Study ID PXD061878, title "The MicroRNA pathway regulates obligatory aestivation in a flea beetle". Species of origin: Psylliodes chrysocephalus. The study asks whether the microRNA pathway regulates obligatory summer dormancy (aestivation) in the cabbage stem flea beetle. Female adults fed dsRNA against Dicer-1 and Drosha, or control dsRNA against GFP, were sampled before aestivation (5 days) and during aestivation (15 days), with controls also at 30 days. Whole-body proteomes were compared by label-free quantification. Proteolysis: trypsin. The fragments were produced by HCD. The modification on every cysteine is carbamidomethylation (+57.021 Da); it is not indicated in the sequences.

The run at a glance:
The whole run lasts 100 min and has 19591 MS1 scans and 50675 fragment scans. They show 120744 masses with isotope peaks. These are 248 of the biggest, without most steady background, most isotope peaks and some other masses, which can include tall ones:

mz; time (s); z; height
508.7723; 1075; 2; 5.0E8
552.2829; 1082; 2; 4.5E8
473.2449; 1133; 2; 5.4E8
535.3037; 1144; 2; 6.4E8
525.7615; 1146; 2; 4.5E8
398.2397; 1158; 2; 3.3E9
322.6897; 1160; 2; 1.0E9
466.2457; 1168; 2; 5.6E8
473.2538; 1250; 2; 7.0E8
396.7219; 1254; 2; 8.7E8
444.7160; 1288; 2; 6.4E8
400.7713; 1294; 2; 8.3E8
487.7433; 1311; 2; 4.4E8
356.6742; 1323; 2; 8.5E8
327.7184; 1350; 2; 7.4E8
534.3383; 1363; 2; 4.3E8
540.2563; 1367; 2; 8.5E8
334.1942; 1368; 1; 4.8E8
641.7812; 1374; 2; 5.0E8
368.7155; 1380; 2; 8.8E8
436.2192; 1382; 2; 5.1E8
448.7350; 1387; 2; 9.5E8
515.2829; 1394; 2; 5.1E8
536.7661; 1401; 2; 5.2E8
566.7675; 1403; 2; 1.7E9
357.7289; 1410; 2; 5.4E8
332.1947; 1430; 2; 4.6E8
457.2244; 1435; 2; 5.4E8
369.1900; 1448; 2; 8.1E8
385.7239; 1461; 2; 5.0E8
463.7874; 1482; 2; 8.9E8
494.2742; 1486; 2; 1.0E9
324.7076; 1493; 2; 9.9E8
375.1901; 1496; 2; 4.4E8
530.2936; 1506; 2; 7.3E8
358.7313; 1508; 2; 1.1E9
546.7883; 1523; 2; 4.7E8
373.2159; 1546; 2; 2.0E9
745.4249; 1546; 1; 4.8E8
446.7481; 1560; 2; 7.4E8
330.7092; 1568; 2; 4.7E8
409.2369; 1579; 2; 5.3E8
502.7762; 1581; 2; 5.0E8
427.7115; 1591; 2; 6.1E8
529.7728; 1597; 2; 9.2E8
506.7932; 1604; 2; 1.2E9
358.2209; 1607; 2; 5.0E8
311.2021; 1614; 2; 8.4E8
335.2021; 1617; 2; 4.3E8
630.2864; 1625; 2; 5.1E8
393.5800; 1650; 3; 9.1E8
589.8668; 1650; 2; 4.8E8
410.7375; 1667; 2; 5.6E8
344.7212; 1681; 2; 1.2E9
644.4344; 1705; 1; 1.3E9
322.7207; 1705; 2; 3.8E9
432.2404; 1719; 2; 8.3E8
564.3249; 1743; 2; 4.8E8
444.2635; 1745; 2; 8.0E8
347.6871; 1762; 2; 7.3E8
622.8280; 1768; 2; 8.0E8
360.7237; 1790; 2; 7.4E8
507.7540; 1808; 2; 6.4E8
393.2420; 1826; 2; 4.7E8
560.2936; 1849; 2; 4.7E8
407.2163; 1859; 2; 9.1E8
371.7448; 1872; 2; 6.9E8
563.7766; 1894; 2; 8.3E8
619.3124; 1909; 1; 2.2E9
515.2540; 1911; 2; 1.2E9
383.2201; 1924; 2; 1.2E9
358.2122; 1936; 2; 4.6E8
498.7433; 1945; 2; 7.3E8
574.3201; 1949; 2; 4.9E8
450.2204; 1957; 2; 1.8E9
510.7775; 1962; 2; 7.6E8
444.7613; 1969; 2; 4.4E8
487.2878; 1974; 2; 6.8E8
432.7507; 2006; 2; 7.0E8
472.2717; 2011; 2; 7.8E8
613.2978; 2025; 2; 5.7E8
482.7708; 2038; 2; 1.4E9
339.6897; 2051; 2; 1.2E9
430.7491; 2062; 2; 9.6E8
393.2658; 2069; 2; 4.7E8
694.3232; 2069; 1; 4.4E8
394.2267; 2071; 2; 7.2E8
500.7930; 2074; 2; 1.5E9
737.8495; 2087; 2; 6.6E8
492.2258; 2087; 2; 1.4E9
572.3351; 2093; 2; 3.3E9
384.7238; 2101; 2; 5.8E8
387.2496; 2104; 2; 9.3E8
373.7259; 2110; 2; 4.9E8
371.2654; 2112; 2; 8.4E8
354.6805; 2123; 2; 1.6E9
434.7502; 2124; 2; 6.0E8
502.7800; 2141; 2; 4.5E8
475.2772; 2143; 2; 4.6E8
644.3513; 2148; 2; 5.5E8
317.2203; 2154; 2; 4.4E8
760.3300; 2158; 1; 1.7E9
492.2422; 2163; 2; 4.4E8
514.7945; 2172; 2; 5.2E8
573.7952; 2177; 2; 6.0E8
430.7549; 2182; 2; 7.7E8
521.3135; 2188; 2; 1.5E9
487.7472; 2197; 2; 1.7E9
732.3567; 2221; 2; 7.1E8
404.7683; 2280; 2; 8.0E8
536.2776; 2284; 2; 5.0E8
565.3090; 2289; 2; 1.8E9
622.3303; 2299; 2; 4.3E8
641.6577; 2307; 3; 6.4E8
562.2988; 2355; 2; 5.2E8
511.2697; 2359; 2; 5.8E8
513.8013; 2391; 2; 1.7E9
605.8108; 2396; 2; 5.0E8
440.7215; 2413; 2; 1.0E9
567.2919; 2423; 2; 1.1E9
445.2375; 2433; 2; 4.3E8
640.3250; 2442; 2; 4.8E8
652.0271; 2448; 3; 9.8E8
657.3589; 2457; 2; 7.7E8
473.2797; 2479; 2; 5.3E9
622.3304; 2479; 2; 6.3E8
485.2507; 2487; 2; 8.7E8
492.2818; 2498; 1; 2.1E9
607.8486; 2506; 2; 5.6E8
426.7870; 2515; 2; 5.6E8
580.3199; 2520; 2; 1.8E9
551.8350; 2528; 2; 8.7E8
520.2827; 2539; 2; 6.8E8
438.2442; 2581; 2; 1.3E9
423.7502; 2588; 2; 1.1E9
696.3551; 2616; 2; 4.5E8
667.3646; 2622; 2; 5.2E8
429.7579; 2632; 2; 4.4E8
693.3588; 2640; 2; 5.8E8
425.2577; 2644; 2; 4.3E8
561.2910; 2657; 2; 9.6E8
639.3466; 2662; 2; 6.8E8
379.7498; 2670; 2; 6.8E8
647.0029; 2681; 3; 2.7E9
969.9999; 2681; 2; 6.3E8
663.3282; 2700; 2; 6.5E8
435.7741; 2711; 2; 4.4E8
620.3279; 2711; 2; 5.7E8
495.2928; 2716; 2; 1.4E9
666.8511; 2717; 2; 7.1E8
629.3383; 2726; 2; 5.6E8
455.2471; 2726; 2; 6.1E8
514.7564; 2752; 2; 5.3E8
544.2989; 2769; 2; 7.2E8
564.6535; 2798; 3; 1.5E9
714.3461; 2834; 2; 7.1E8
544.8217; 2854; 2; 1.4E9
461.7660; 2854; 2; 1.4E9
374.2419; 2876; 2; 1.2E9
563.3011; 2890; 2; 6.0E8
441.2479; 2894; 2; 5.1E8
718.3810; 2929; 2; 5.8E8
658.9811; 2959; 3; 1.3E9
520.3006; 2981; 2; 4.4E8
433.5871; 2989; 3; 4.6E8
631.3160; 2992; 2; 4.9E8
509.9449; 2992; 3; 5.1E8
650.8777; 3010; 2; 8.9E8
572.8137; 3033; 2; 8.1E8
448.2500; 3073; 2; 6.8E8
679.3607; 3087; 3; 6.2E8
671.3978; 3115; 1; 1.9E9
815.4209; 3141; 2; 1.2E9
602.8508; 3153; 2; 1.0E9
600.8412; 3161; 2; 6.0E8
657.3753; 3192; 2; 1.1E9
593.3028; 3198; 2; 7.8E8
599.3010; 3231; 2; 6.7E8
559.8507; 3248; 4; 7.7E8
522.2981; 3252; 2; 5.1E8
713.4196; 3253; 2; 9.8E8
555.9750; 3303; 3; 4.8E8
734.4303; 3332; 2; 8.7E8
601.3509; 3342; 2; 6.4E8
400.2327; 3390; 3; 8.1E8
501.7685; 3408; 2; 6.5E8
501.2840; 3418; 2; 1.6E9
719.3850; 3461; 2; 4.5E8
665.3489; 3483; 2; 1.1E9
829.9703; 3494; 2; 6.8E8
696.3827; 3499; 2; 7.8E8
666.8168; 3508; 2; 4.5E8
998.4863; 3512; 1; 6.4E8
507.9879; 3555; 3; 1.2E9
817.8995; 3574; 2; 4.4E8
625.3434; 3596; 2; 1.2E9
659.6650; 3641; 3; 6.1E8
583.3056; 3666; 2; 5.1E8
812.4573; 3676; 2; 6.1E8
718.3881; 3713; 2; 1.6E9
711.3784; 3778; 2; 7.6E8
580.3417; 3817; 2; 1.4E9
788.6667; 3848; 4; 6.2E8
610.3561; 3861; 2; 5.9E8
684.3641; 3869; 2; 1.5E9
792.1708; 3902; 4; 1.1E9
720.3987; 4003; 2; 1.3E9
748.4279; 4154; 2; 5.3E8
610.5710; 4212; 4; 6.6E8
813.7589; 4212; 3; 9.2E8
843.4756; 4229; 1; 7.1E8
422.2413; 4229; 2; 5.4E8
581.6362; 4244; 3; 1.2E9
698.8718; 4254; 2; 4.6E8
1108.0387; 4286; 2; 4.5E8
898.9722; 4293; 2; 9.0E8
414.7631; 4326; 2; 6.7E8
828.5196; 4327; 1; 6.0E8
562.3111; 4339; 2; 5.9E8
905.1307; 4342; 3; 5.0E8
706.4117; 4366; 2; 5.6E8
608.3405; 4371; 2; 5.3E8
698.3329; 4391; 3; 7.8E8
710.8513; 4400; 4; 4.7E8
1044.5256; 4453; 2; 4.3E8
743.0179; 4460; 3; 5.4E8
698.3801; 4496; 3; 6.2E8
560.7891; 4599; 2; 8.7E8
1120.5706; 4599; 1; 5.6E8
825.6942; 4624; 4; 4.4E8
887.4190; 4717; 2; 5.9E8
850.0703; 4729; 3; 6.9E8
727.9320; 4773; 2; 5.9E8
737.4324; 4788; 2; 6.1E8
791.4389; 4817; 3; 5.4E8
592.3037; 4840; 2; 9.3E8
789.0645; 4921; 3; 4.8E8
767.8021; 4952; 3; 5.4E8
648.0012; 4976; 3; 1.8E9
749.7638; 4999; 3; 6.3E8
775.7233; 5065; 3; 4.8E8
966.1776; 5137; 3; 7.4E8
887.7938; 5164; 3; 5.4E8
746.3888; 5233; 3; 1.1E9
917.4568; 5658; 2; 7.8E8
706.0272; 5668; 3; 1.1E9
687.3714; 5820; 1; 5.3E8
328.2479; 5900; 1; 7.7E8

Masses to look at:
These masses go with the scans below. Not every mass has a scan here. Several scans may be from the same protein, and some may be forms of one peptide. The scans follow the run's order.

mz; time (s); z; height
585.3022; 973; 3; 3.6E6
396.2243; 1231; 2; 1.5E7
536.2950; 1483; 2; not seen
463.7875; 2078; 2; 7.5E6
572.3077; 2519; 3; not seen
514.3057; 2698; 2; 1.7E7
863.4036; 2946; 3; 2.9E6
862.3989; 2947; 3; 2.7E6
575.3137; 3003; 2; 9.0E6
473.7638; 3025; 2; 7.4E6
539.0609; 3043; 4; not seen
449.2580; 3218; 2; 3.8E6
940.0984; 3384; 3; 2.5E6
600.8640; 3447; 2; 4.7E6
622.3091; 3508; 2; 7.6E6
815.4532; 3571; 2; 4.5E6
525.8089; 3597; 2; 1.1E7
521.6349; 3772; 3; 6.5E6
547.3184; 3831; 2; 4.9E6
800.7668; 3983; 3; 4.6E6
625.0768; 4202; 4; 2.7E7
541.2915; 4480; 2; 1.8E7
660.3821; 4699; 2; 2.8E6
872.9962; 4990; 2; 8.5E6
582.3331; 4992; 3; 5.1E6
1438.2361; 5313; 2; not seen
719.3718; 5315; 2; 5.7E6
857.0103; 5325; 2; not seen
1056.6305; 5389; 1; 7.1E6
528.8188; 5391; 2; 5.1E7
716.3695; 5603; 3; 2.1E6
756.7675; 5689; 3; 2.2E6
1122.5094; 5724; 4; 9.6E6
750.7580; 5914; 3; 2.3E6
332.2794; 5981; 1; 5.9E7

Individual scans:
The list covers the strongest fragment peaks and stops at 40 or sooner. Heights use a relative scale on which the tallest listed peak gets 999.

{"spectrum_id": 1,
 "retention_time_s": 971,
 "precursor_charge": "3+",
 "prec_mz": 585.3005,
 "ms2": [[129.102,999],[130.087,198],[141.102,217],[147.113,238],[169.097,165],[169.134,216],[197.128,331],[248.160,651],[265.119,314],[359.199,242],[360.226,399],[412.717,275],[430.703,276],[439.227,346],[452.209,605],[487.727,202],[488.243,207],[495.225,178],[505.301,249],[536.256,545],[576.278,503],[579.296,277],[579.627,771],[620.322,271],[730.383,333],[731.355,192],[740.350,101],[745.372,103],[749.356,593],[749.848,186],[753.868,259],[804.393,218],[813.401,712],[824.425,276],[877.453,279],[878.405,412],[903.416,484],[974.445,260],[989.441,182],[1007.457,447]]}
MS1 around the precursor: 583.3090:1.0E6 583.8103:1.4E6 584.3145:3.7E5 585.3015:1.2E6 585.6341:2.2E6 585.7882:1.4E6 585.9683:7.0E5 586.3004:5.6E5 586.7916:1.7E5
Assigned peaks: -
Candidates: not identified

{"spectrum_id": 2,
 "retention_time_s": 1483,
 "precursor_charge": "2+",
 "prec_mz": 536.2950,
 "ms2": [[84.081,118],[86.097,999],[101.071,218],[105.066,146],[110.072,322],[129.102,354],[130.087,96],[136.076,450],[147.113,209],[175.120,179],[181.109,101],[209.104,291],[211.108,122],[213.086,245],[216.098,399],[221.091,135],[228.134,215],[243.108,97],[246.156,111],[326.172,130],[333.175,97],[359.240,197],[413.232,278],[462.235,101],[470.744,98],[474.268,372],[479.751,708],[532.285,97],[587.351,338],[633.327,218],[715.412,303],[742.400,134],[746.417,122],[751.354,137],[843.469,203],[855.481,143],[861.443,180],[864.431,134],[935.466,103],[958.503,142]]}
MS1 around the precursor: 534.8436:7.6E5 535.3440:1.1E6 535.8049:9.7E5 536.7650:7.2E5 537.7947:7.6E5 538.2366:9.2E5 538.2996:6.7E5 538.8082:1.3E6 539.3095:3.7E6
Assigned peaks: 175.120 = y1; 246.156 = y2; 532.285 = y5; 633.327 = y6; 746.417 = y7; 861.443 = y8; 958.503 = y9; 479.751 = y9^2; 326.172 = b3; 470.744 = y9-H2O^2; 86.097 = immonium L/I; 101.071 = immonium Q
Candidates:
1. IPDITQTGAR (0.99)
From: Serpin domain-containing protein (PSYICH_LOCUS4499, A0A9P0G8C3)

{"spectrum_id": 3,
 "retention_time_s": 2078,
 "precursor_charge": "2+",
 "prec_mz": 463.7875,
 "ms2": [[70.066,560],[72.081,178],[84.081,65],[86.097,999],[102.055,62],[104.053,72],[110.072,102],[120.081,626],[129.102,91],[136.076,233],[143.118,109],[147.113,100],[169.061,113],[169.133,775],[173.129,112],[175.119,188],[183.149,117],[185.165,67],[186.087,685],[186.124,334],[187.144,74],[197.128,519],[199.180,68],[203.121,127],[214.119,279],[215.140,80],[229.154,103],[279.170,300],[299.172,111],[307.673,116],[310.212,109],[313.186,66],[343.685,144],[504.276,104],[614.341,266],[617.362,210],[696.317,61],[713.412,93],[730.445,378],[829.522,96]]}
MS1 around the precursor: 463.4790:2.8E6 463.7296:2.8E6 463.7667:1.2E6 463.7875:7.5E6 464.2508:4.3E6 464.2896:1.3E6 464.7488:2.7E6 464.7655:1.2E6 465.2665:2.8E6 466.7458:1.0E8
Assigned peaks: 175.119 = y1; 504.276 = y4; 617.362 = y5; 730.445 = y6; 829.522 = y7; 197.128 = b2; 310.212 = b3; 169.133 = a2; 70.066 = immonium P; 72.081 = immonium V; 86.097 = immonium L/I; 102.055 = immonium E
Candidates:
1. PVILESIR (0.99)
From: Enoyl-CoA hydratase (PSYICH_LOCUS9402, A0A9P0D2G0)

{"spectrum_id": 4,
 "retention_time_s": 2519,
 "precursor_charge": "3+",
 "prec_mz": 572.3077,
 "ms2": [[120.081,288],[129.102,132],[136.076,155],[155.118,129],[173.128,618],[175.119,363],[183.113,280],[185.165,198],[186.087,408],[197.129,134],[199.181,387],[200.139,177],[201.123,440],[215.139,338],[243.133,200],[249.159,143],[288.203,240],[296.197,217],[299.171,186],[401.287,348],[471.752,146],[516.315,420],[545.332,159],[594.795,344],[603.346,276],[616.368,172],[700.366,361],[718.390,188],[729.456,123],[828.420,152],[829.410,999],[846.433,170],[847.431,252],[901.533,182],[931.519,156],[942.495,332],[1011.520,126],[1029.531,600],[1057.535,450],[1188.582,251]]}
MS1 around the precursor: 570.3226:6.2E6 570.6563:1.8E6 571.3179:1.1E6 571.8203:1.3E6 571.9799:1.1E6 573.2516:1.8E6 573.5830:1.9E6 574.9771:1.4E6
Assigned peaks: 1188.582 = y10; 594.795 = y10^2; 129.102 = y1-H2O; 199.181 = a2; 136.076 = immonium Y
Candidates:
1. ILGQ(deam)IPNLHMYQASK via the M+1 peak (0.15)
2. ILGQIPNLHMYQASK via the M+2 peak (0.15)
3. something unlisted (0.70)
From: Farnesol dehydrogenase-like (PSYICH_LOCUS8683, A0A9P0D275), if the peptide is right

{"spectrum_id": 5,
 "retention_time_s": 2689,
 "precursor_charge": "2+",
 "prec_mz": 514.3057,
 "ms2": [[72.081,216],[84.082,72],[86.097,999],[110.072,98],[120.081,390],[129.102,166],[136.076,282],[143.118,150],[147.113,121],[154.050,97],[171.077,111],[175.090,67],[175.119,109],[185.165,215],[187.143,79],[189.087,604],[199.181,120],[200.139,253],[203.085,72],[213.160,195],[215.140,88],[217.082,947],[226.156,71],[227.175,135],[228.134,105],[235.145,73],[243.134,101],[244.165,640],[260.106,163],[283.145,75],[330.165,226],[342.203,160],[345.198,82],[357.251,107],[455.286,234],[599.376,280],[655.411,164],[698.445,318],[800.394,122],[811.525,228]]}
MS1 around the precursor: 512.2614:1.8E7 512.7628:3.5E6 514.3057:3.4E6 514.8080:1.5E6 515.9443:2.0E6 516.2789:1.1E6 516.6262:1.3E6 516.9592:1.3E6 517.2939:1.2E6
Assigned peaks: 147.113 = y1; 244.165 = y2; 357.251 = y3; 599.376 = y5; 698.445 = y6; 811.525 = y7; 217.082 = b2; 330.165 = b3; 129.102 = y1-H2O; 226.156 = y2-H2O; 189.087 = a2; 185.165 = int(IV-CO); 213.160 = int(IV); 215.140 = int(EI-CO); 243.134 = int(EI); 342.203 = int(EIV); 455.286 = int(EIVL); 72.081 = immonium V; 84.082 = immonium K-NH3; 86.097 = immonium L/I
Candidates:
1. SEIVLEIPK (0.99)
From: Serpin domain-containing protein (PSYICH_LOCUS4499, A0A9P0G8C3)

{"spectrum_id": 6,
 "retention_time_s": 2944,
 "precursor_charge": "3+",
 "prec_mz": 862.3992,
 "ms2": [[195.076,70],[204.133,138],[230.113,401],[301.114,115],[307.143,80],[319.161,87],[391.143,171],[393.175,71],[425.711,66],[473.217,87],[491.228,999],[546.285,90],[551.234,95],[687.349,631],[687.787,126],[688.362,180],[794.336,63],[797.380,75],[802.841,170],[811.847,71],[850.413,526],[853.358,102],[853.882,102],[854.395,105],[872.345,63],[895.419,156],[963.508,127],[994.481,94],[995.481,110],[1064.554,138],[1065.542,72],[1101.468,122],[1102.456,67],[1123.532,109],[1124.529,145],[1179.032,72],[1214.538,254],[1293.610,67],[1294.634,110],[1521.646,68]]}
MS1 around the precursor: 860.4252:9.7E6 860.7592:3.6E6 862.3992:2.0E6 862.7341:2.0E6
Assigned peaks: 307.143 = y2; 491.228 = y4; 687.349 = y6; 850.413 = y7; 425.711 = y7^2; 963.508 = y8; 1064.554 = y9; 230.113 = b2; 393.175 = b3; 1101.468 = b9; 551.234 = b9^2; 1214.538 = b10; 687.787 = b11^2; 1521.646 = b12; 811.847 = b13^2; 473.217 = y4-H2O; 802.841 = b13-H2O^2
Candidates:
1. TQYAEQHNEICFTIYPVPSCK (0.99)
From: Vitellogenin (PSYICH_LOCUS4178, A0A9P0GBI9)

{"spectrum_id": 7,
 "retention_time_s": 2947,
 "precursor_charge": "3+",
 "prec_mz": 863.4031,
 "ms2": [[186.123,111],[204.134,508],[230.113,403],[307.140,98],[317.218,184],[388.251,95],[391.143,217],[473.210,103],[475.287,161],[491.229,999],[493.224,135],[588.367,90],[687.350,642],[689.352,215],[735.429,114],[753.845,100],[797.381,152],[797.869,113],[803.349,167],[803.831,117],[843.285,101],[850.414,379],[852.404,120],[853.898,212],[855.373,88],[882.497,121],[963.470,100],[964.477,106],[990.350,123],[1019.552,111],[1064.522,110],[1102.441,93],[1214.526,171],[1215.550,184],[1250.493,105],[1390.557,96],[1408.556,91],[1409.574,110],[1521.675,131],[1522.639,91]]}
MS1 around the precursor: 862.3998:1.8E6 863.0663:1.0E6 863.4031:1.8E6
Assigned peaks: 307.140 = y2; 491.229 = y4; 687.350 = y6; 850.414 = y7; 230.113 = b2
Candidates:
1. TQYAEQHNEICFTIYPVPSCK via the M+3 peak (0.85)
2. something unlisted (0.15)
From: Vitellogenin (PSYICH_LOCUS4178, A0A9P0GBI9)

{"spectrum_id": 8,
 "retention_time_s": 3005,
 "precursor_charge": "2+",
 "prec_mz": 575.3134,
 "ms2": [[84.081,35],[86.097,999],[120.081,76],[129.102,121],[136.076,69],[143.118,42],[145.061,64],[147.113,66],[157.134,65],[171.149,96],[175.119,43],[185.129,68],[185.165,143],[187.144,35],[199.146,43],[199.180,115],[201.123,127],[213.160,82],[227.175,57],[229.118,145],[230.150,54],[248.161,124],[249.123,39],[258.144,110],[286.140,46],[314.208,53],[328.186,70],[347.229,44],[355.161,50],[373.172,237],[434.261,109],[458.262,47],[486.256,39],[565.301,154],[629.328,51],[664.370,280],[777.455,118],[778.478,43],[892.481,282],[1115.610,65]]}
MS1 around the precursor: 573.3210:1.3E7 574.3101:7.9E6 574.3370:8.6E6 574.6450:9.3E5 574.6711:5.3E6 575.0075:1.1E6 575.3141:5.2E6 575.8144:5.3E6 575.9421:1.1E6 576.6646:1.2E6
Assigned peaks: 147.113 = y1; 248.161 = y2; 347.229 = y3; 434.261 = y4; 565.301 = y5; 664.370 = y6; 777.455 = y7; 892.481 = y8; 145.061 = b2; 258.144 = b3; 373.172 = b4; 486.256 = b5; 129.102 = y1-H2O; 355.161 = b4-H2O; 230.150 = a3; 458.262 = a5; 185.165 = int(IV-CO); 201.123 = int(VT); 213.160 = int(IV); 229.118 = int(ID); 286.140 = int(GID); 328.186 = int(DIV); 84.081 = immonium K-NH3; 86.097 = immonium L/I
Candidates:
1. SGIDIVMSVTK (0.99)
From: Vitellogenin (PSYICH_LOCUS4178, A0A9P0GBI9)

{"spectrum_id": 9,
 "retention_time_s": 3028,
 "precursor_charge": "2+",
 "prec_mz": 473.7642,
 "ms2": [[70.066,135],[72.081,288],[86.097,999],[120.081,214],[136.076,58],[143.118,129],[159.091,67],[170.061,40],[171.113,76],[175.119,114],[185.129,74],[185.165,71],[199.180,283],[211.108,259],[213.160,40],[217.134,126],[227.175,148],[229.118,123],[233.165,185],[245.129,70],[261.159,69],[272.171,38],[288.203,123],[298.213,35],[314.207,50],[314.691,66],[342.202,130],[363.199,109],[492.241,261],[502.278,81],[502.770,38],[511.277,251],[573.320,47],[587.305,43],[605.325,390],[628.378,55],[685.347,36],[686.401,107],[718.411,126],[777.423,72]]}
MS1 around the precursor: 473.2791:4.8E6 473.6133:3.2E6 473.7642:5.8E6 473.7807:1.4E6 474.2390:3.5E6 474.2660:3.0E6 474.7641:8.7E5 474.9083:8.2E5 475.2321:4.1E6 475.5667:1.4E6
Assigned peaks: 175.119 = y1; 363.199 = y3; 492.241 = y4; 605.325 = y5; 718.411 = y6; 229.118 = b2; 342.202 = b3; 211.108 = b2-H2O; 314.207 = a3; 185.165 = int(VI-CO); 199.180 = int(IL-CO); 213.160 = int(VI); 227.175 = int(IL); 72.081 = immonium V; 86.097 = immonium L/I
Candidates:
1. (ac)-SVILESTR (0.99)
From: a variant or close relative of Enoyl-CoA hydratase (PSYICH_LOCUS9402, A0A9P0D2G0)

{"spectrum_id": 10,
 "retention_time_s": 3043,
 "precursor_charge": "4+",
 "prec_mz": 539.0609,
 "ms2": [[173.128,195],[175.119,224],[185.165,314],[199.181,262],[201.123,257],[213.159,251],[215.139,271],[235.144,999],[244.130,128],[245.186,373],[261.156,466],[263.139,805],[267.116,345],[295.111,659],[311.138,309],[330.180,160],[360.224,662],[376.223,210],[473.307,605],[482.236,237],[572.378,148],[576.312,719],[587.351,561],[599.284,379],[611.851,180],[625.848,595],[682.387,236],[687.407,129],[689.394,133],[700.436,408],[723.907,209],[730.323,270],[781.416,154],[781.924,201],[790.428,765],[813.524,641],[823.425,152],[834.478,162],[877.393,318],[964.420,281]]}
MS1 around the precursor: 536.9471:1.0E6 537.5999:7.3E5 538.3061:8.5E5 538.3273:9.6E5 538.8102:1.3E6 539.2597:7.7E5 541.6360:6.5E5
Assigned peaks: 261.156 = y2; 360.224 = y3; 473.307 = y4; 572.378 = y5; 687.407 = y6; 576.312 = b10^2; 625.848 = b11^2; 682.387 = b12^2; 790.428 = b14^2; 244.130 = y2-NH3; 723.907 = b13-H2O^2; 781.416 = b14-H2O^2; 781.924 = b14-H2O^2+i
Candidates:
1. KPFQIEITHGVITDVIVNK via the M+2 peak (0.90)
From: Vitellogenin (PSYICH_LOCUS4178, A0A9P0GBI9)

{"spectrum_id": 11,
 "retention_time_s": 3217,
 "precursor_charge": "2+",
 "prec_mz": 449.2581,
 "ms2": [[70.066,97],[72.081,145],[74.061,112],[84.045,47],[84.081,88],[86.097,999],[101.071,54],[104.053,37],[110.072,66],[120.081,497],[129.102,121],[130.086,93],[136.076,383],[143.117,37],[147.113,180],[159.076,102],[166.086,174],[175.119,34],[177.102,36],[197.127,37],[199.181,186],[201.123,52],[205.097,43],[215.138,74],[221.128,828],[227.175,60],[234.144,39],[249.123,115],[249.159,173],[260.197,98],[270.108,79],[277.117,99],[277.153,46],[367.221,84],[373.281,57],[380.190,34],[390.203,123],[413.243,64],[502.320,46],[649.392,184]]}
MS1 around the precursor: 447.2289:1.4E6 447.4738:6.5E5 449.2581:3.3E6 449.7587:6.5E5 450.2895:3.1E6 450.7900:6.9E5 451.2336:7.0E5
Assigned peaks: 147.113 = y1; 260.197 = y2; 373.281 = y3; 502.320 = y4; 649.392 = y5; 249.123 = b2; 129.102 = y1-H2O; 130.086 = y1-NH3; 74.061 = a1; 221.128 = a2; 199.181 = int(LI-CO); 227.175 = int(LI); 277.117 = int(FE); 390.203 = int(FEL); 84.045 = immonium E-H2O; 84.081 = immonium K-NH3; 86.097 = immonium L/I; 120.081 = immonium F
Candidates:
1. TFFELIK (0.99)
From: Vitellogenin (PSYICH_LOCUS4178, A0A9P0GBI9)

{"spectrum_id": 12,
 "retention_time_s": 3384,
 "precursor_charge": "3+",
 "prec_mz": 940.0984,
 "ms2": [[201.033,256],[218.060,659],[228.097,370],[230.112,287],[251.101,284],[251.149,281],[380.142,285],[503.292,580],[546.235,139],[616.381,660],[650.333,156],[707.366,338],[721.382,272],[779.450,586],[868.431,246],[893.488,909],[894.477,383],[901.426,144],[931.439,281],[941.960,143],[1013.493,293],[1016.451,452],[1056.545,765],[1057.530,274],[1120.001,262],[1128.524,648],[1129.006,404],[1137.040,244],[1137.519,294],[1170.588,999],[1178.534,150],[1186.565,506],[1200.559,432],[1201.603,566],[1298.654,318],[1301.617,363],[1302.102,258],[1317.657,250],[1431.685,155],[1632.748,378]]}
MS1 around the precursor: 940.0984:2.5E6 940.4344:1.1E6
Assigned peaks: 503.292 = y4; 616.381 = y5; 779.450 = y6; 893.488 = y7; 1056.545 = y8; 1170.588 = y9; 1317.657 = y10; 1431.685 = y11; 1632.748 = y13; 941.960 = y15^2; 1137.040 = y18^2; 1186.565 = y19^2; 218.060 = b2; 546.235 = b5; 650.333 = y10-H2O^2; 1128.524 = y18-NH3^2; 230.112 = int(TQ); 251.149 = int(HI)
Candidates:
1. GCTQVQMMHISNNFNYNYINTLR (0.99)
From: Serpin domain-containing protein (PSYICH_LOCUS4499, A0A9P0G8C3)

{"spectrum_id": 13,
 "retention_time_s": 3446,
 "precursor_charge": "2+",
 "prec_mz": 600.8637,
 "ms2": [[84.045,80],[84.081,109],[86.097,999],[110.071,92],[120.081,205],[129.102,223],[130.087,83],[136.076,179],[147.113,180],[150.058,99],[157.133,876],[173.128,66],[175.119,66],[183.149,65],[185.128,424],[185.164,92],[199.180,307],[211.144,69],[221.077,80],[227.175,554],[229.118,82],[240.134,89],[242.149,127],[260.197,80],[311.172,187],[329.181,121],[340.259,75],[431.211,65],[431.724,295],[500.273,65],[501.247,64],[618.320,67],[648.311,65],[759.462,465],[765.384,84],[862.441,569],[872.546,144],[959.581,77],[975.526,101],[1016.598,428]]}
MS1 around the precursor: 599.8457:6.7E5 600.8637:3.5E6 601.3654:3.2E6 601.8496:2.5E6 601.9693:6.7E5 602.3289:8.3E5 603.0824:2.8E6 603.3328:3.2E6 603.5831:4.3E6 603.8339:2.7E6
Assigned peaks: 147.113 = y1; 260.197 = y2; 759.462 = y7; 872.546 = y8; 959.581 = y9; 1016.598 = y10; 185.128 = b2; 242.149 = b3; 329.181 = b4; 129.102 = y1-H2O; 130.087 = y1-NH3; 311.172 = b4-H2O; 157.133 = a2; 84.045 = immonium E-H2O; 84.081 = immonium K-NH3; 86.097 = immonium L/I
Candidates:
1. ALGSIGSLEILK (0.99)
From: Vitellogenin (PSYICH_LOCUS4178, A0A9P0GBI9)
Probably co-isolated: IIIPFESNIR (2+), giving 175.119 = y1; 227.175 = b2; 340.259 = b3; 618.320 = y5; 765.384 = y6; 862.441 = y7; 975.526 = y8

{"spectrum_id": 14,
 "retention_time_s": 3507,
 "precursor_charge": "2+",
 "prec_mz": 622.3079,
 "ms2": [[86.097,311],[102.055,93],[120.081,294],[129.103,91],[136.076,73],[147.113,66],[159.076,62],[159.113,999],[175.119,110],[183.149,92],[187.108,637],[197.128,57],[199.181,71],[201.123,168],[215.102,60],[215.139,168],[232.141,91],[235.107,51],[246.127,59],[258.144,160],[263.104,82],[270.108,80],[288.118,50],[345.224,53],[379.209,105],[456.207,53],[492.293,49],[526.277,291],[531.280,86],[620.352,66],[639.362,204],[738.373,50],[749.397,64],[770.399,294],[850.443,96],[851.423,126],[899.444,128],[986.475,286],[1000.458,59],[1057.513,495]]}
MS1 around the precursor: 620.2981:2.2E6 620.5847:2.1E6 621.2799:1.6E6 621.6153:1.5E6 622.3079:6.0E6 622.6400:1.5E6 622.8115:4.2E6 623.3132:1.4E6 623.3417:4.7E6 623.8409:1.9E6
Assigned peaks: 175.119 = y1; 232.141 = y2; 379.209 = y3; 526.277 = y4; 639.362 = y5; 770.399 = y6; 899.444 = y7; 986.475 = y8; 1057.513 = y9; 187.108 = b2; 258.144 = b3; 456.207 = b5-H2O; 159.113 = a2; 159.076 = int(AS); 270.108 = int(ASE-H2O); 288.118 = int(ASE); 86.097 = immonium L/I; 102.055 = immonium E; 120.081 = immonium F
Candidates:
1. SVASEMIFFGR (0.99)
From: Enoyl-CoA hydratase (PSYICH_LOCUS9402, A0A9P0D2G0)

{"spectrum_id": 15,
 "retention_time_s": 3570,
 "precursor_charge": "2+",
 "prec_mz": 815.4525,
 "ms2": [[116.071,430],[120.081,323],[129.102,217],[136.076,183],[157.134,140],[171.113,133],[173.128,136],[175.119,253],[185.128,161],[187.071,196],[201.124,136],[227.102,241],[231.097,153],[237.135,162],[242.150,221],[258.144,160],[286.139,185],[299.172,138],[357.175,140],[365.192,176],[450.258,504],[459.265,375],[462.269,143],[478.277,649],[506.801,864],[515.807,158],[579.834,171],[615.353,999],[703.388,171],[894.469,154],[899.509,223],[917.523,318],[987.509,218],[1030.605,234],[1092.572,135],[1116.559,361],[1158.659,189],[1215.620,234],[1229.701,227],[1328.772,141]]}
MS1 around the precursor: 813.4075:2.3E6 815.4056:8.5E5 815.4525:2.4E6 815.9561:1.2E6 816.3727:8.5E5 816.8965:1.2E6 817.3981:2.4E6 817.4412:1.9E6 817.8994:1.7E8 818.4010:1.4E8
Assigned peaks: 116.071 = y1; 237.135 = b2; 365.192 = b3; 478.277 = b4; 703.388 = b6; 917.523 = b8; 459.265 = b8^2; 1030.605 = b9; 515.807 = b9^2; 1158.659 = b10; 579.834 = b10^2; 1229.701 = b11; 615.353 = b11^2; 1328.772 = b12; 227.102 = y2-H2O; 899.509 = b8-H2O; 450.258 = b8-H2O^2; 506.801 = b9-H2O^2; 171.113 = int(AV); 187.071 = int(GE); 242.150 = int(QI); 286.139 = int(VGE); 299.172 = int(QAV); 357.175 = int(AVGE)
Candidates:
1. HVQIPQLTIQAVGEP (0.99)
From: Farnesol dehydrogenase-like (PSYICH_LOCUS8683, A0A9P0D275)

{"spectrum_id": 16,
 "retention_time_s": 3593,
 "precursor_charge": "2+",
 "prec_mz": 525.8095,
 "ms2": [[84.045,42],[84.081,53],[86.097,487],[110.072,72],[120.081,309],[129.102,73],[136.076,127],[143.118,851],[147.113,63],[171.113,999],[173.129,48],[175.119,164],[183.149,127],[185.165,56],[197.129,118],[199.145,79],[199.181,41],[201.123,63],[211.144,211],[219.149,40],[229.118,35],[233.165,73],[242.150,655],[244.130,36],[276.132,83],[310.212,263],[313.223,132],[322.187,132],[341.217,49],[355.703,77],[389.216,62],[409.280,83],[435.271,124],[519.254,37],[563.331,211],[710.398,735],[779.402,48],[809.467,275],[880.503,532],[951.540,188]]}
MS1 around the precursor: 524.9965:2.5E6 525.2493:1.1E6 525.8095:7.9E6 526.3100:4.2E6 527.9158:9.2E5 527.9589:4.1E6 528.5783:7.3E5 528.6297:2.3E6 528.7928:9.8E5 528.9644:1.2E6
Assigned peaks: 175.119 = y1; 322.187 = y2; 435.271 = y3; 563.331 = y4; 710.398 = y5; 355.703 = y5^2; 809.467 = y6; 880.503 = y7; 951.540 = y8; 171.113 = b2; 242.150 = b3; 341.217 = b4; 143.118 = a2; 313.223 = a4; 276.132 = int(FQ); 389.216 = int(FQL); 84.045 = immonium Q-NH3; 86.097 = immonium L/I; 120.081 = immonium F
Candidates:
1. VAAVFQLFR (0.99)
From: Vitellogenin (PSYICH_LOCUS4178, A0A9P0GBI9)

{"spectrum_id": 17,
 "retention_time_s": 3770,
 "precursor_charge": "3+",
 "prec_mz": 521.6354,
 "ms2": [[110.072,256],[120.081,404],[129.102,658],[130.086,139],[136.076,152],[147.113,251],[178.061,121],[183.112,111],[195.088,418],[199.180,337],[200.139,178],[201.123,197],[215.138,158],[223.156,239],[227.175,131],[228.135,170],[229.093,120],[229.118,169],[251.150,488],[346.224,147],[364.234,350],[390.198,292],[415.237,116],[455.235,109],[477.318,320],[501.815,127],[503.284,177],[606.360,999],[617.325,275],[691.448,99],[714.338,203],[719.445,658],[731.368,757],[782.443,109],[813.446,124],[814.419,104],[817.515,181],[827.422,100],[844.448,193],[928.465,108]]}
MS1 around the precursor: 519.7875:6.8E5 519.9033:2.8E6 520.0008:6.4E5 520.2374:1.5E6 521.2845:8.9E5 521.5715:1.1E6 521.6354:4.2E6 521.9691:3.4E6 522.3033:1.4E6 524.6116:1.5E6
Assigned peaks: 147.113 = y1; 390.198 = y3; 503.284 = y4; 617.325 = y5; 731.368 = y6; 844.448 = y7; 251.150 = b2; 364.234 = b3; 477.318 = b4; 606.360 = b5; 719.445 = b6; 129.102 = y1-H2O; 130.086 = y1-NH3; 714.338 = y6-NH3; 827.422 = y7-NH3; 346.224 = b3-H2O; 223.156 = a2; 691.448 = a6; 199.180 = int(II-CO); 200.139 = int(LN-CO); 227.175 = int(II); 228.135 = int(LN); 229.093 = int(NN); 110.072 = immonium H
Candidates:
1. HIILELLNNLNEK (0.99)
From: Serpin domain-containing protein (PSYICH_LOCUS4499, A0A9P0G8C3)

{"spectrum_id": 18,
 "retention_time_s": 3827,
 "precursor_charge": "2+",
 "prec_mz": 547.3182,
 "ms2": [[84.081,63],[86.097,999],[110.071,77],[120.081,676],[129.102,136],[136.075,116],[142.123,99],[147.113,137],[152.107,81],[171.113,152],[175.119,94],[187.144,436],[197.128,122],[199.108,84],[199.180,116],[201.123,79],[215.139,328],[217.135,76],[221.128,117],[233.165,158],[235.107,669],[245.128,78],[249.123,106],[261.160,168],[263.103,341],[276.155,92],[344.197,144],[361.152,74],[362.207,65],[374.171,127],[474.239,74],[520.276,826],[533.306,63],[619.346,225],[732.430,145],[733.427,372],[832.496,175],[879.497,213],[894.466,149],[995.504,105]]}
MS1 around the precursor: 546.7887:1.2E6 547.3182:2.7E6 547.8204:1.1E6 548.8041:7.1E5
Assigned peaks: 147.113 = y1; 276.155 = y2; 520.276 = y4; 619.346 = y5; 732.430 = y6; 879.497 = y7; 215.139 = b2; 362.207 = b3; 129.102 = y1-H2O; 197.128 = b2-H2O; 344.197 = b3-H2O; 187.144 = a2; 217.135 = int(PF-CO); 221.128 = int(TF-CO); 233.165 = int(FL-CO); 245.128 = int(PF); 249.123 = int(TF); 261.160 = int(FL); 374.171 = int(PFE); 84.081 = immonium K-NH3; 86.097 = immonium L/I; 120.081 = immonium F
Candidates:
1. LTFLVPFEK (0.99)
From: Lipid droplet-regulating VLDL assembly factor AUP1 (PSYICH_LOCUS15192, A0A9P0DBC6)

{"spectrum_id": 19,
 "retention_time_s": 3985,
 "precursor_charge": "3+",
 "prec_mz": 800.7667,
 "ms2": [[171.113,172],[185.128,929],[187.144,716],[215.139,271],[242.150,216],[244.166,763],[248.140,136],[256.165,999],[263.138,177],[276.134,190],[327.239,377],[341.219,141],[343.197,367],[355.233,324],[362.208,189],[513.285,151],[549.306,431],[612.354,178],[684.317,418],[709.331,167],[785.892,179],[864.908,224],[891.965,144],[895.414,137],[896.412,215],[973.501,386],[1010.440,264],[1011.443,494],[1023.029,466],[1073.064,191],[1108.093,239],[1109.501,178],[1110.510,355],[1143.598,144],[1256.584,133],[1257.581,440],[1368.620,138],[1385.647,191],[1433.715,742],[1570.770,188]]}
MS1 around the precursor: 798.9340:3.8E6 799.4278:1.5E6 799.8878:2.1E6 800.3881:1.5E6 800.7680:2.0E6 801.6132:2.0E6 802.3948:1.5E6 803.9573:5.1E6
Assigned peaks: 244.166 = y2; 1433.715 = y13; 1570.770 = y14; 785.892 = y14^2; 891.965 = y16^2; 973.501 = y17^2; 1023.029 = y18^2; 1108.093 = y20^2; 1143.598 = y21^2; 185.128 = b2; 256.165 = b3; 355.233 = b4; 327.239 = a4; 171.113 = int(AV); 242.150 = int(AAV); 263.138 = int(VY); 341.219 = int(AAVV); 362.208 = int(VVY); 513.285 = int(YVIH)
Candidates:
1. LAAVVYVIHPDYGVLESESLPK via the M+1 peak (0.90)
From: Uncharacterized protein (PSYICH_LOCUS3435, A0A9P0CIC8)

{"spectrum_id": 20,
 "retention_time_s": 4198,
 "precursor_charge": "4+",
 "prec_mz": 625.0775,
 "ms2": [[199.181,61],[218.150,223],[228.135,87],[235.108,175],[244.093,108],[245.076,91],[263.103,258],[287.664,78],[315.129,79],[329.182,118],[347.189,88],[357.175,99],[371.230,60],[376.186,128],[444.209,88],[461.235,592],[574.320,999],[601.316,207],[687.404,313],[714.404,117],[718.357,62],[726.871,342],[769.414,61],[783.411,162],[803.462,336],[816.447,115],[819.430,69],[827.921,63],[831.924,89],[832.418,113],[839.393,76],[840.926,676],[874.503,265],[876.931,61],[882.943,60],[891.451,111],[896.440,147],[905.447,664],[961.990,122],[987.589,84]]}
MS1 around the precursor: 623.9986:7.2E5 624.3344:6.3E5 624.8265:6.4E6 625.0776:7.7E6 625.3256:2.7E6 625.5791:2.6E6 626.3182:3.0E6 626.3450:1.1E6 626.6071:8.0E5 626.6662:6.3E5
Assigned peaks: -
Candidates: none found

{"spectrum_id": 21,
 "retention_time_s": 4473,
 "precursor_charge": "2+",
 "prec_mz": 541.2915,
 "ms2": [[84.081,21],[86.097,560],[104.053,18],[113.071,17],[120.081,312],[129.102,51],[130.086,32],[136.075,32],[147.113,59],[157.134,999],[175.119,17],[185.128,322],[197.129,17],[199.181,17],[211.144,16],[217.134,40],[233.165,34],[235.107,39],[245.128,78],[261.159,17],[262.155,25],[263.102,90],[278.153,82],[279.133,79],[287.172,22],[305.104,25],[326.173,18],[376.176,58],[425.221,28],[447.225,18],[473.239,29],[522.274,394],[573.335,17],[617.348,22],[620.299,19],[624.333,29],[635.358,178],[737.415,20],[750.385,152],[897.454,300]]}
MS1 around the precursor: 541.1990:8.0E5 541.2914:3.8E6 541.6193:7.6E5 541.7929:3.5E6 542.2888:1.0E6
Assigned peaks: 147.113 = y1; 278.153 = y2; 425.221 = y3; 522.274 = y4; 635.358 = y5; 750.385 = y6; 897.454 = y7; 185.128 = b2; 447.225 = b4; 129.102 = y1-H2O; 130.086 = y1-NH3; 157.134 = a2; 211.144 = int(LP); 217.134 = int(PF-CO); 233.165 = int(IF-CO); 235.107 = int(FD-CO); 245.128 = int(PF); 261.159 = int(IF); 263.102 = int(FD); 326.173 = int(DLP); 473.239 = int(FDLP); 84.081 = immonium K-NH3; 86.097 = immonium L/I; 104.053 = immonium M; 120.081 = immonium F
Candidates:
1. AIFDLPFMK (0.99)
From: Enoyl-CoA hydratase (PSYICH_LOCUS9402, A0A9P0D2G0)

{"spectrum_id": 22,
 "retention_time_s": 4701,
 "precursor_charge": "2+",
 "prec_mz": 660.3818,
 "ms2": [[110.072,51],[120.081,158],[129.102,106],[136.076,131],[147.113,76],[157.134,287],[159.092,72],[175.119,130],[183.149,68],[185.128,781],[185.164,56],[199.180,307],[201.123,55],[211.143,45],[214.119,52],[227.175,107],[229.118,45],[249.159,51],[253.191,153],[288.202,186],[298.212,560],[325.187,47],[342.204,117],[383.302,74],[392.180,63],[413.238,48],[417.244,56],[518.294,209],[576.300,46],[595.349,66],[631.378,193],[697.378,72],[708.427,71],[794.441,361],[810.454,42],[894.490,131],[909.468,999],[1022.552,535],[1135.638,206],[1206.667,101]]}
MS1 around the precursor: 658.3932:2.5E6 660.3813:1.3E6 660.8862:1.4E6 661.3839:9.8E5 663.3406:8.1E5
Assigned peaks: 175.119 = y1; 288.202 = y2; 417.244 = y3; 518.294 = y4; 631.378 = y5; 794.441 = y6; 909.468 = y7; 1022.552 = y8; 1135.638 = y9; 1206.667 = y10; 185.128 = b2; 298.212 = b3; 157.134 = a2; 199.180 = int(LI-CO); 201.123 = int(ID-CO); 227.175 = int(LI); 229.118 = int(ID); 342.204 = int(LID); 392.180 = int(IDY); 413.238 = int(ALID); 136.076 = immonium Y
Candidates:
1. LALIDYLTEIR (0.99)
From: CNH domain-containing protein (PSYICH_LOCUS11107, A0A9P0CYL0)

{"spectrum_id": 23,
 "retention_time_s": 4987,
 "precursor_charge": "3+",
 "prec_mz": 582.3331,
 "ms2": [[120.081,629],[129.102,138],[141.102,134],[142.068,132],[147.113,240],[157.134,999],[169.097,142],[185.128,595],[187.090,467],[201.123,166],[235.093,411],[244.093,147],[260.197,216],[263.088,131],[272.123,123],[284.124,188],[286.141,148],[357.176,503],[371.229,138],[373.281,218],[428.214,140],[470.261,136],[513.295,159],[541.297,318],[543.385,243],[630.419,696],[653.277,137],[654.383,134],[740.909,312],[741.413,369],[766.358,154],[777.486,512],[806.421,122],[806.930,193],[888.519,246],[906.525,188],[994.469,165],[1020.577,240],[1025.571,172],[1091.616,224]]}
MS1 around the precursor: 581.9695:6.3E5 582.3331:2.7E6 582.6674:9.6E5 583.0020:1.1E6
Assigned peaks: 147.113 = y1; 260.197 = y2; 373.281 = y3; 543.385 = y5; 630.419 = y6; 777.486 = y7; 906.525 = y8; 1020.577 = y9; 1091.616 = y10; 185.128 = b2; 541.297 = b6; 654.383 = b7; 129.102 = y1-H2O; 888.519 = y8-H2O; 157.134 = a2; 244.093 = int(NE); 286.141 = int(GLD); 357.176 = int(AGLD); 371.229 = int(SGIL); 428.214 = int(IANE); 120.081 = immonium F
Candidates:
1. ALAGLDIANEFSGILLK (0.99)
From: Vitellogenin (PSYICH_LOCUS4178, A0A9P0GBI9)

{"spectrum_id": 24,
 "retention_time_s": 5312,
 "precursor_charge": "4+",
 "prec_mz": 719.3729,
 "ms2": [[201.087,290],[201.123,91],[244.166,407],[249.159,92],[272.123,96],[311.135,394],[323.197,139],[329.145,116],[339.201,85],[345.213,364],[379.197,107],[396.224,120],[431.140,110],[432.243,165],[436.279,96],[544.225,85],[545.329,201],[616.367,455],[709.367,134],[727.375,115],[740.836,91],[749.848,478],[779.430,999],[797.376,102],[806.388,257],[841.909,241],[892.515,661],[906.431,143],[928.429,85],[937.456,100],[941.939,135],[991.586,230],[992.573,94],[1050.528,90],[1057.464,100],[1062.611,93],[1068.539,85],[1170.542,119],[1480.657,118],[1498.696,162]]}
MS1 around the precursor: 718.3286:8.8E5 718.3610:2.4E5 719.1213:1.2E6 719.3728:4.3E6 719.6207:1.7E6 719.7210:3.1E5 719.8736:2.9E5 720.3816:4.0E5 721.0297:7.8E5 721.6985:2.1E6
Assigned peaks: 244.166 = y2; 345.213 = y3; 432.243 = y4; 545.329 = y5; 616.367 = y6; 779.430 = y7; 892.515 = y8; 991.586 = y9; 1062.611 = y10; 201.087 = b2; 329.145 = b3; 727.375 = b6; 1068.539 = b9; 1498.696 = b13; 749.848 = b13^2; 806.388 = b14^2; 841.909 = b15^2; 906.431 = b16^2; 941.939 = b17^2; 311.135 = b3-H2O; 709.367 = b6-H2O; 937.456 = b8-H2O; 1050.528 = b9-H2O; 1480.657 = b13-H2O; 740.836 = b13-H2O^2; 797.376 = b14-H2O^2; 201.123 = int(LS); 272.123 = int(AEA); 431.140 = int(EADD)
Candidates:
1. EAQIERPMLEADDIAEAVLYALSTPK via the M+1 peak (0.99)
From: Farnesol dehydrogenase-like (PSYICH_LOCUS8683, A0A9P0D275)

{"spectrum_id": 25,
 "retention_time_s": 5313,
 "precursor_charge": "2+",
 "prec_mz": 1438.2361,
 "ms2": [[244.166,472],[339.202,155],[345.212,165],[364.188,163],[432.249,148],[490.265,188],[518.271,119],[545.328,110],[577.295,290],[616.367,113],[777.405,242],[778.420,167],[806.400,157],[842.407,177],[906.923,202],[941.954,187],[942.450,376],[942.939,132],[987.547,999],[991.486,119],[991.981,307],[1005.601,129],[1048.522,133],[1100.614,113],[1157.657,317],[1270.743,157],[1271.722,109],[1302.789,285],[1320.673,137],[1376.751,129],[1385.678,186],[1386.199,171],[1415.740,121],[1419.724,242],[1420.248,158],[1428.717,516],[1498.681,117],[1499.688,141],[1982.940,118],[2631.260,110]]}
Assigned peaks: 244.166 = y2; 345.212 = y3; 432.249 = y4; 545.328 = y5; 616.367 = y6; 1499.688 = b13; 842.407 = b15^2; 906.923 = b16^2; 942.450 = b17^2; 1982.940 = b18; 991.981 = b18^2; 1048.522 = b19^2; 2631.260 = b24; 1428.717 = prec-H2O^2
Candidates:
1. EAQ(deam)IERPMLEADDIAEAVLYALSTPK via the M+1 peak (0.45)
2. EAQIERPMLEADDIAEAVLYALSTPK via the M+2 peak (0.45)
From: Farnesol dehydrogenase-like (PSYICH_LOCUS8683, A0A9P0D275)

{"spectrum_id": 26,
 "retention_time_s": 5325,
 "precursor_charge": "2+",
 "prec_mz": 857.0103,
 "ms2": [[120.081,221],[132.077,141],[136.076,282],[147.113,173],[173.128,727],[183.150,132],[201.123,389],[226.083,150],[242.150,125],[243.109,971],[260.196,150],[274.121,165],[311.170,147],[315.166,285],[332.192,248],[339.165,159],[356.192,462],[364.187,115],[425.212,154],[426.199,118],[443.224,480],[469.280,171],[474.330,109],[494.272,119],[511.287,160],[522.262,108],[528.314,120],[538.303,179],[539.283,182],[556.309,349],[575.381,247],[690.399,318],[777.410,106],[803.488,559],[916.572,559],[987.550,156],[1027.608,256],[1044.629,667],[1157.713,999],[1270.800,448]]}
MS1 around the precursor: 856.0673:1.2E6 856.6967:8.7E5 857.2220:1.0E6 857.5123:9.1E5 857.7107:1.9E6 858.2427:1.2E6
Assigned peaks: 147.113 = y1; 260.196 = y2; 474.330 = y4; 575.381 = y5; 690.399 = y6; 803.488 = y7; 916.572 = y8; 1044.629 = y9; 1157.713 = y10; 1270.800 = y11; 201.123 = b2; 315.166 = b3; 443.224 = b4; 556.309 = b5; 1027.608 = y9-NH3; 425.212 = b4-H2O; 426.199 = b4-NH3; 538.303 = b5-H2O; 539.283 = b5-NH3; 173.128 = a2; 528.314 = a5; 242.150 = int(QL); 243.109 = int(NQ); 356.192 = int(INQ); 469.280 = int(INQL)
Candidates:
1. SINQLLQIIDTTLLK (0.99)
From: CNH domain-containing protein (PSYICH_LOCUS11107, A0A9P0CYL0)

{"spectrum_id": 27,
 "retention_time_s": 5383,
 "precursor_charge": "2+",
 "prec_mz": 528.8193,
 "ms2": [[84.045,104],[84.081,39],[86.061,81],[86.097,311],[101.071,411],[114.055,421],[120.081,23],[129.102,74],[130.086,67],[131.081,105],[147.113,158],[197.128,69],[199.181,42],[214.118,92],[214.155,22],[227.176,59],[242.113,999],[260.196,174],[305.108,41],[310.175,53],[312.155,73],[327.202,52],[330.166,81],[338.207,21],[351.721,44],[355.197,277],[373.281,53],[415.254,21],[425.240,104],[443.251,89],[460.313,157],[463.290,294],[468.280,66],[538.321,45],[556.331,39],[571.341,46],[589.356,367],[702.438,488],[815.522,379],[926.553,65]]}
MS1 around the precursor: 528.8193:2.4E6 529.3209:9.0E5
Assigned peaks: 147.113 = y1; 260.196 = y2; 373.281 = y3; 460.313 = y4; 589.356 = y5; 702.438 = y6; 351.721 = y6^2; 815.522 = y7; 114.055 = b1; 242.113 = b2; 355.197 = b3; 468.280 = b4; 129.102 = y1-H2O; 130.086 = y1-NH3; 571.341 = y5-H2O; 926.553 = y8-NH3; 463.290 = y8-H2O^2; 86.061 = a1; 214.118 = a2; 327.202 = a3; 199.181 = int(LI-CO); 227.176 = int(LI); 312.155 = int(IES-H2O); 330.166 = int(IES); 443.251 = int(LIES); 84.045 = immonium E-H2O; 84.081 = immonium K-NH3; 86.097 = immonium L/I; 101.071 = immonium Q
Candidates:
1. (ac)-AQLIESILK (0.99)
From: phenylalanine--tRNA ligase (PSYICH_LOCUS13131, A0A9P0D821)

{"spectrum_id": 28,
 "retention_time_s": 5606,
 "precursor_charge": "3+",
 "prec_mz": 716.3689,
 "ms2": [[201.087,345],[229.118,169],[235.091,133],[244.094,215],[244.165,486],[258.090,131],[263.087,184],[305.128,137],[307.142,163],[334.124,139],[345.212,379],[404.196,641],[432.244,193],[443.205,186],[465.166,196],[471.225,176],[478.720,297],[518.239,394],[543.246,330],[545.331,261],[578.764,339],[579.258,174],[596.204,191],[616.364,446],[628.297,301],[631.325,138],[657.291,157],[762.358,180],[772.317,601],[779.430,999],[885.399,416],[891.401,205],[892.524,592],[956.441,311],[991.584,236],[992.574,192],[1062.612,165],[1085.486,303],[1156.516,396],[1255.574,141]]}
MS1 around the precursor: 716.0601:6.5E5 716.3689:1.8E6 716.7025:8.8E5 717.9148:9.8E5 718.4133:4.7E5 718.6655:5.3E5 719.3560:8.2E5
Assigned peaks: 244.165 = y2; 345.212 = y3; 432.244 = y4; 545.331 = y5; 616.364 = y6; 779.430 = y7; 892.524 = y8; 991.584 = y9; 1062.612 = y10; 471.225 = b4; 657.291 = b6; 772.317 = b7; 885.399 = b8; 956.441 = b9; 1085.486 = b10; 1156.516 = b11; 1255.574 = b12; 201.087 = int(EA); 229.118 = int(DI)
Candidates:
1. PMLEADDIAEAVLYALSTPK (0.99)
From: Farnesol dehydrogenase-like (PSYICH_LOCUS8683, A0A9P0D275)

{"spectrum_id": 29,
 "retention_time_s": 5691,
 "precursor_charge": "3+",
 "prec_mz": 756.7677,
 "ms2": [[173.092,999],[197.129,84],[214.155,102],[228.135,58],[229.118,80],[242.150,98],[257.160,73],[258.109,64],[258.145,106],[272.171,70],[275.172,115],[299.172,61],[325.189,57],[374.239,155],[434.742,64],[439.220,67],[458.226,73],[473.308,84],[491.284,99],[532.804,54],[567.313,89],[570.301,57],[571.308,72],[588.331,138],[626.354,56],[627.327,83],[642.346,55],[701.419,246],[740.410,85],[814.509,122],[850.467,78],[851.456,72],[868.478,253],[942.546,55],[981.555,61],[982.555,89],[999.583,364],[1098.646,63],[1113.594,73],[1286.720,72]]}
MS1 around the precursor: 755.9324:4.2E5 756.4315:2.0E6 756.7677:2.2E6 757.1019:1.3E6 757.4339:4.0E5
Assigned peaks: 275.172 = y2; 374.239 = y3; 473.308 = y4; 588.331 = y5; 701.419 = y6; 814.509 = y7; 999.583 = y9; 1098.646 = y10; 1286.720 = y12; 242.150 = b2; 868.478 = b8; 981.555 = b9; 257.160 = y2-H2O; 258.145 = y2-NH3; 571.308 = y5-NH3; 982.555 = y9-NH3; 491.284 = y9-H2O^2; 439.220 = b4-NH3; 850.467 = b8-H2O; 851.456 = b8-NH3; 214.155 = a2; 228.135 = int(VQ); 229.118 = int(DL); 299.172 = int(GQL)
Candidates:
1. QIVDLEGLITSVGQLIDVVQK via the M+1 peak (0.99)
From: Vitellogenin (PSYICH_LOCUS4178, A0A9P0GBI9)

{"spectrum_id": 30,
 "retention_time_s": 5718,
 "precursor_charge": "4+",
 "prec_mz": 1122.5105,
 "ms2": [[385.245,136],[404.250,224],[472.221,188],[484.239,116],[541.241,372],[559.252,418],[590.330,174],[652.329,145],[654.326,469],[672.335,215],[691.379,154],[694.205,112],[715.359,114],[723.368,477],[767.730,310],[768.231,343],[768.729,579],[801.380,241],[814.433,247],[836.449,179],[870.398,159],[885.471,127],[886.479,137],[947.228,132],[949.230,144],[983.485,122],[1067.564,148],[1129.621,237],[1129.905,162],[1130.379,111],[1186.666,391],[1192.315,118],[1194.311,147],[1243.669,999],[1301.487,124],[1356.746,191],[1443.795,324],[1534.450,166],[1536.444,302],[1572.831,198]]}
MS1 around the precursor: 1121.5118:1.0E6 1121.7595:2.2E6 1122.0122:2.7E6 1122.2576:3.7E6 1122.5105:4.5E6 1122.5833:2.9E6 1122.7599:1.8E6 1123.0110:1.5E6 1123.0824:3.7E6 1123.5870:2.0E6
Assigned peaks: -
Candidates: no reliable match

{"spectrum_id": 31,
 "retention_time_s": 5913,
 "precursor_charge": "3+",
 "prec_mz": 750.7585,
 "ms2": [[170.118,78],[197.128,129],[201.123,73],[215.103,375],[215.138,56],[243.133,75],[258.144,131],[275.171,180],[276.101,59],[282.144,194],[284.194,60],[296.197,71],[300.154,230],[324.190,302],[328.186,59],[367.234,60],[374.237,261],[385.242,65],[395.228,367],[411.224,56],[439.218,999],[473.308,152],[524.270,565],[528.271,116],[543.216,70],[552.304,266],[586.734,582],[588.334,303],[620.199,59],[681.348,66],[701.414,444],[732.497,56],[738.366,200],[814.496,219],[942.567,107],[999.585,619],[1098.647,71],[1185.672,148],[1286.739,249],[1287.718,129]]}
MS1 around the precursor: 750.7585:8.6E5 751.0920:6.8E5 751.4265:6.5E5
Assigned peaks: 275.171 = y2; 374.237 = y3; 473.308 = y4; 588.334 = y5; 701.414 = y6; 814.496 = y7; 942.567 = y8; 999.585 = y9; 1098.647 = y10; 1185.672 = y11; 1286.739 = y12; 324.190 = b3; 439.218 = b4; 552.304 = b5; 681.348 = b6; 738.366 = b7; 258.144 = y2-NH3; 197.128 = a2; 296.197 = a3; 411.224 = a4; 215.103 = int(VD); 215.138 = int(IT); 243.133 = int(LE); 282.144 = int(LEG-H2O); 284.194 = int(GLI); 300.154 = int(LEG); 328.186 = int(IVD); 385.242 = int(GLIT)
Candidates:
1. (pyro)-QIVDLEGLITSVGQLIDVVQK (0.99)
From: Vitellogenin (PSYICH_LOCUS4178, A0A9P0GBI9)

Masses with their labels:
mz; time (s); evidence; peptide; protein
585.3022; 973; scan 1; no label; -
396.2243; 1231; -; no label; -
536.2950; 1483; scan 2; IPDITQTGAR; Serpin domain-containing protein (A0A9P0G8C3)
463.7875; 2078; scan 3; PVILESIR; Enoyl-CoA hydratase (A0A9P0D2G0)
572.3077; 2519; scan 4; ILGQ(deam)IPNLHMYQASK via the M+1 peak (only a guess); Farnesol dehydrogenase-like (A0A9P0D275), if the peptide is right
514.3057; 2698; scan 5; SEIVLEIPK; Serpin domain-containing protein (A0A9P0G8C3)
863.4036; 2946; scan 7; TQYAEQHNEICFTIYPVPSCK via the M+3 peak; Vitellogenin (A0A9P0GBI9)
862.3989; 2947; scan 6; TQYAEQHNEICFTIYPVPSCK; Vitellogenin (A0A9P0GBI9)
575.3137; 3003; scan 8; SGIDIVMSVTK; Vitellogenin (A0A9P0GBI9)
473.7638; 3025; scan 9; (ac)-SVILESTR; a variant or close relative of Enoyl-CoA hydratase (A0A9P0D2G0)
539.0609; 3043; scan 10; KPFQIEITHGVITDVIVNK via the M+2 peak; Vitellogenin (A0A9P0GBI9)
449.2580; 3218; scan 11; TFFELIK; Vitellogenin (A0A9P0GBI9)
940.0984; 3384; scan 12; GCTQVQMMHISNNFNYNYINTLR; Serpin domain-containing protein (A0A9P0G8C3)
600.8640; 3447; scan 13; ALGSIGSLEILK; Vitellogenin (A0A9P0GBI9)
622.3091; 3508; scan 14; SVASEMIFFGR; Enoyl-CoA hydratase (A0A9P0D2G0)
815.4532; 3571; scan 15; HVQIPQLTIQAVGEP; Farnesol dehydrogenase-like (A0A9P0D275)
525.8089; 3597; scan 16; VAAVFQLFR; Vitellogenin (A0A9P0GBI9)
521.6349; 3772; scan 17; HIILELLNNLNEK; Serpin domain-containing protein (A0A9P0G8C3)
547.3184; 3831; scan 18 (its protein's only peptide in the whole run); LTFLVPFEK; Lipid droplet-regulating VLDL assembly factor AUP1 (A0A9P0DBC6) (rests on one peptide)
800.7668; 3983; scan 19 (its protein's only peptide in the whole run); LAAVVYVIHPDYGVLESESLPK via the M+1 peak; Uncharacterized protein (A0A9P0CIC8) (rests on one peptide)
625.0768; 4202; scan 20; no label; -
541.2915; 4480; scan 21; AIFDLPFMK; Enoyl-CoA hydratase (A0A9P0D2G0)
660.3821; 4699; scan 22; LALIDYLTEIR; CNH domain-containing protein (A0A9P0CYL0)
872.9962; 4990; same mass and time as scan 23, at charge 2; ALAGLDIANEFSGILLK; Vitellogenin (A0A9P0GBI9)
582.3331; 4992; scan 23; ALAGLDIANEFSGILLK; Vitellogenin (A0A9P0GBI9)
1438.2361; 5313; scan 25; EAQ(deam)IERPMLEADDIAEAVLYALSTPK via the M+1 peak (uncertain); Farnesol dehydrogenase-like (A0A9P0D275)
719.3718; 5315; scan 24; EAQIERPMLEADDIAEAVLYALSTPK via the M+1 peak; Farnesol dehydrogenase-like (A0A9P0D275)
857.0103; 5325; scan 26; SINQLLQIIDTTLLK; CNH domain-containing protein (A0A9P0CYL0)
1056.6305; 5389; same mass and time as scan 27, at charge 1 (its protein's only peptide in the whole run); (ac)-AQLIESILK; phenylalanine--tRNA ligase (A0A9P0D821) (rests on one peptide)
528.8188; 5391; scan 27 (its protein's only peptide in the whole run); (ac)-AQLIESILK; phenylalanine--tRNA ligase (A0A9P0D821) (rests on one peptide)
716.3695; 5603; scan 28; PMLEADDIAEAVLYALSTPK; Farnesol dehydrogenase-like (A0A9P0D275)
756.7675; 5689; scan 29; QIVDLEGLITSVGQLIDVVQK via the M+1 peak; Vitellogenin (A0A9P0GBI9)
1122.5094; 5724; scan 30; no label; -
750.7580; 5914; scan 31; (pyro)-QIVDLEGLITSVGQLIDVVQK; Vitellogenin (A0A9P0GBI9)
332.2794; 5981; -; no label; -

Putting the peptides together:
- Scans 2, 5, 12 and 17: 4 peptides of Serpin domain-containing protein (PSYICH_LOCUS4499, A0A9P0G8C3). These scans cover residues 579-601, 712-734 and 781-789 of its 923 residues.
- Scans 3, 9, 14 and 21: 4 peptides of Enoyl-CoA hydratase (PSYICH_LOCUS9402, A0A9P0D2G0) or of its close relatives.
- Scans 6, 7, 8, 10, 11, 13, 16, 23, 29 and 31: 8 peptides of Vitellogenin (PSYICH_LOCUS4178, A0A9P0GBI9). These scans cover residues 37-53, 105-123, 393-403, 516-522, 605-616, 670-678, 791-811 and 1682-1702 of its 1760 residues.
- Scans 15, 24, 25 and 28: 3 peptides of Farnesol dehydrogenase-like (PSYICH_LOCUS8683, A0A9P0D275). These scans cover residues 212-252 of its 252 residues. Scan 4 may belong here too.
- Scans 22 and 26: 2 peptides of CNH domain-containing protein (PSYICH_LOCUS11107, A0A9P0CYL0). These scans cover residues 408-418 and 444-458 of its 846 residues.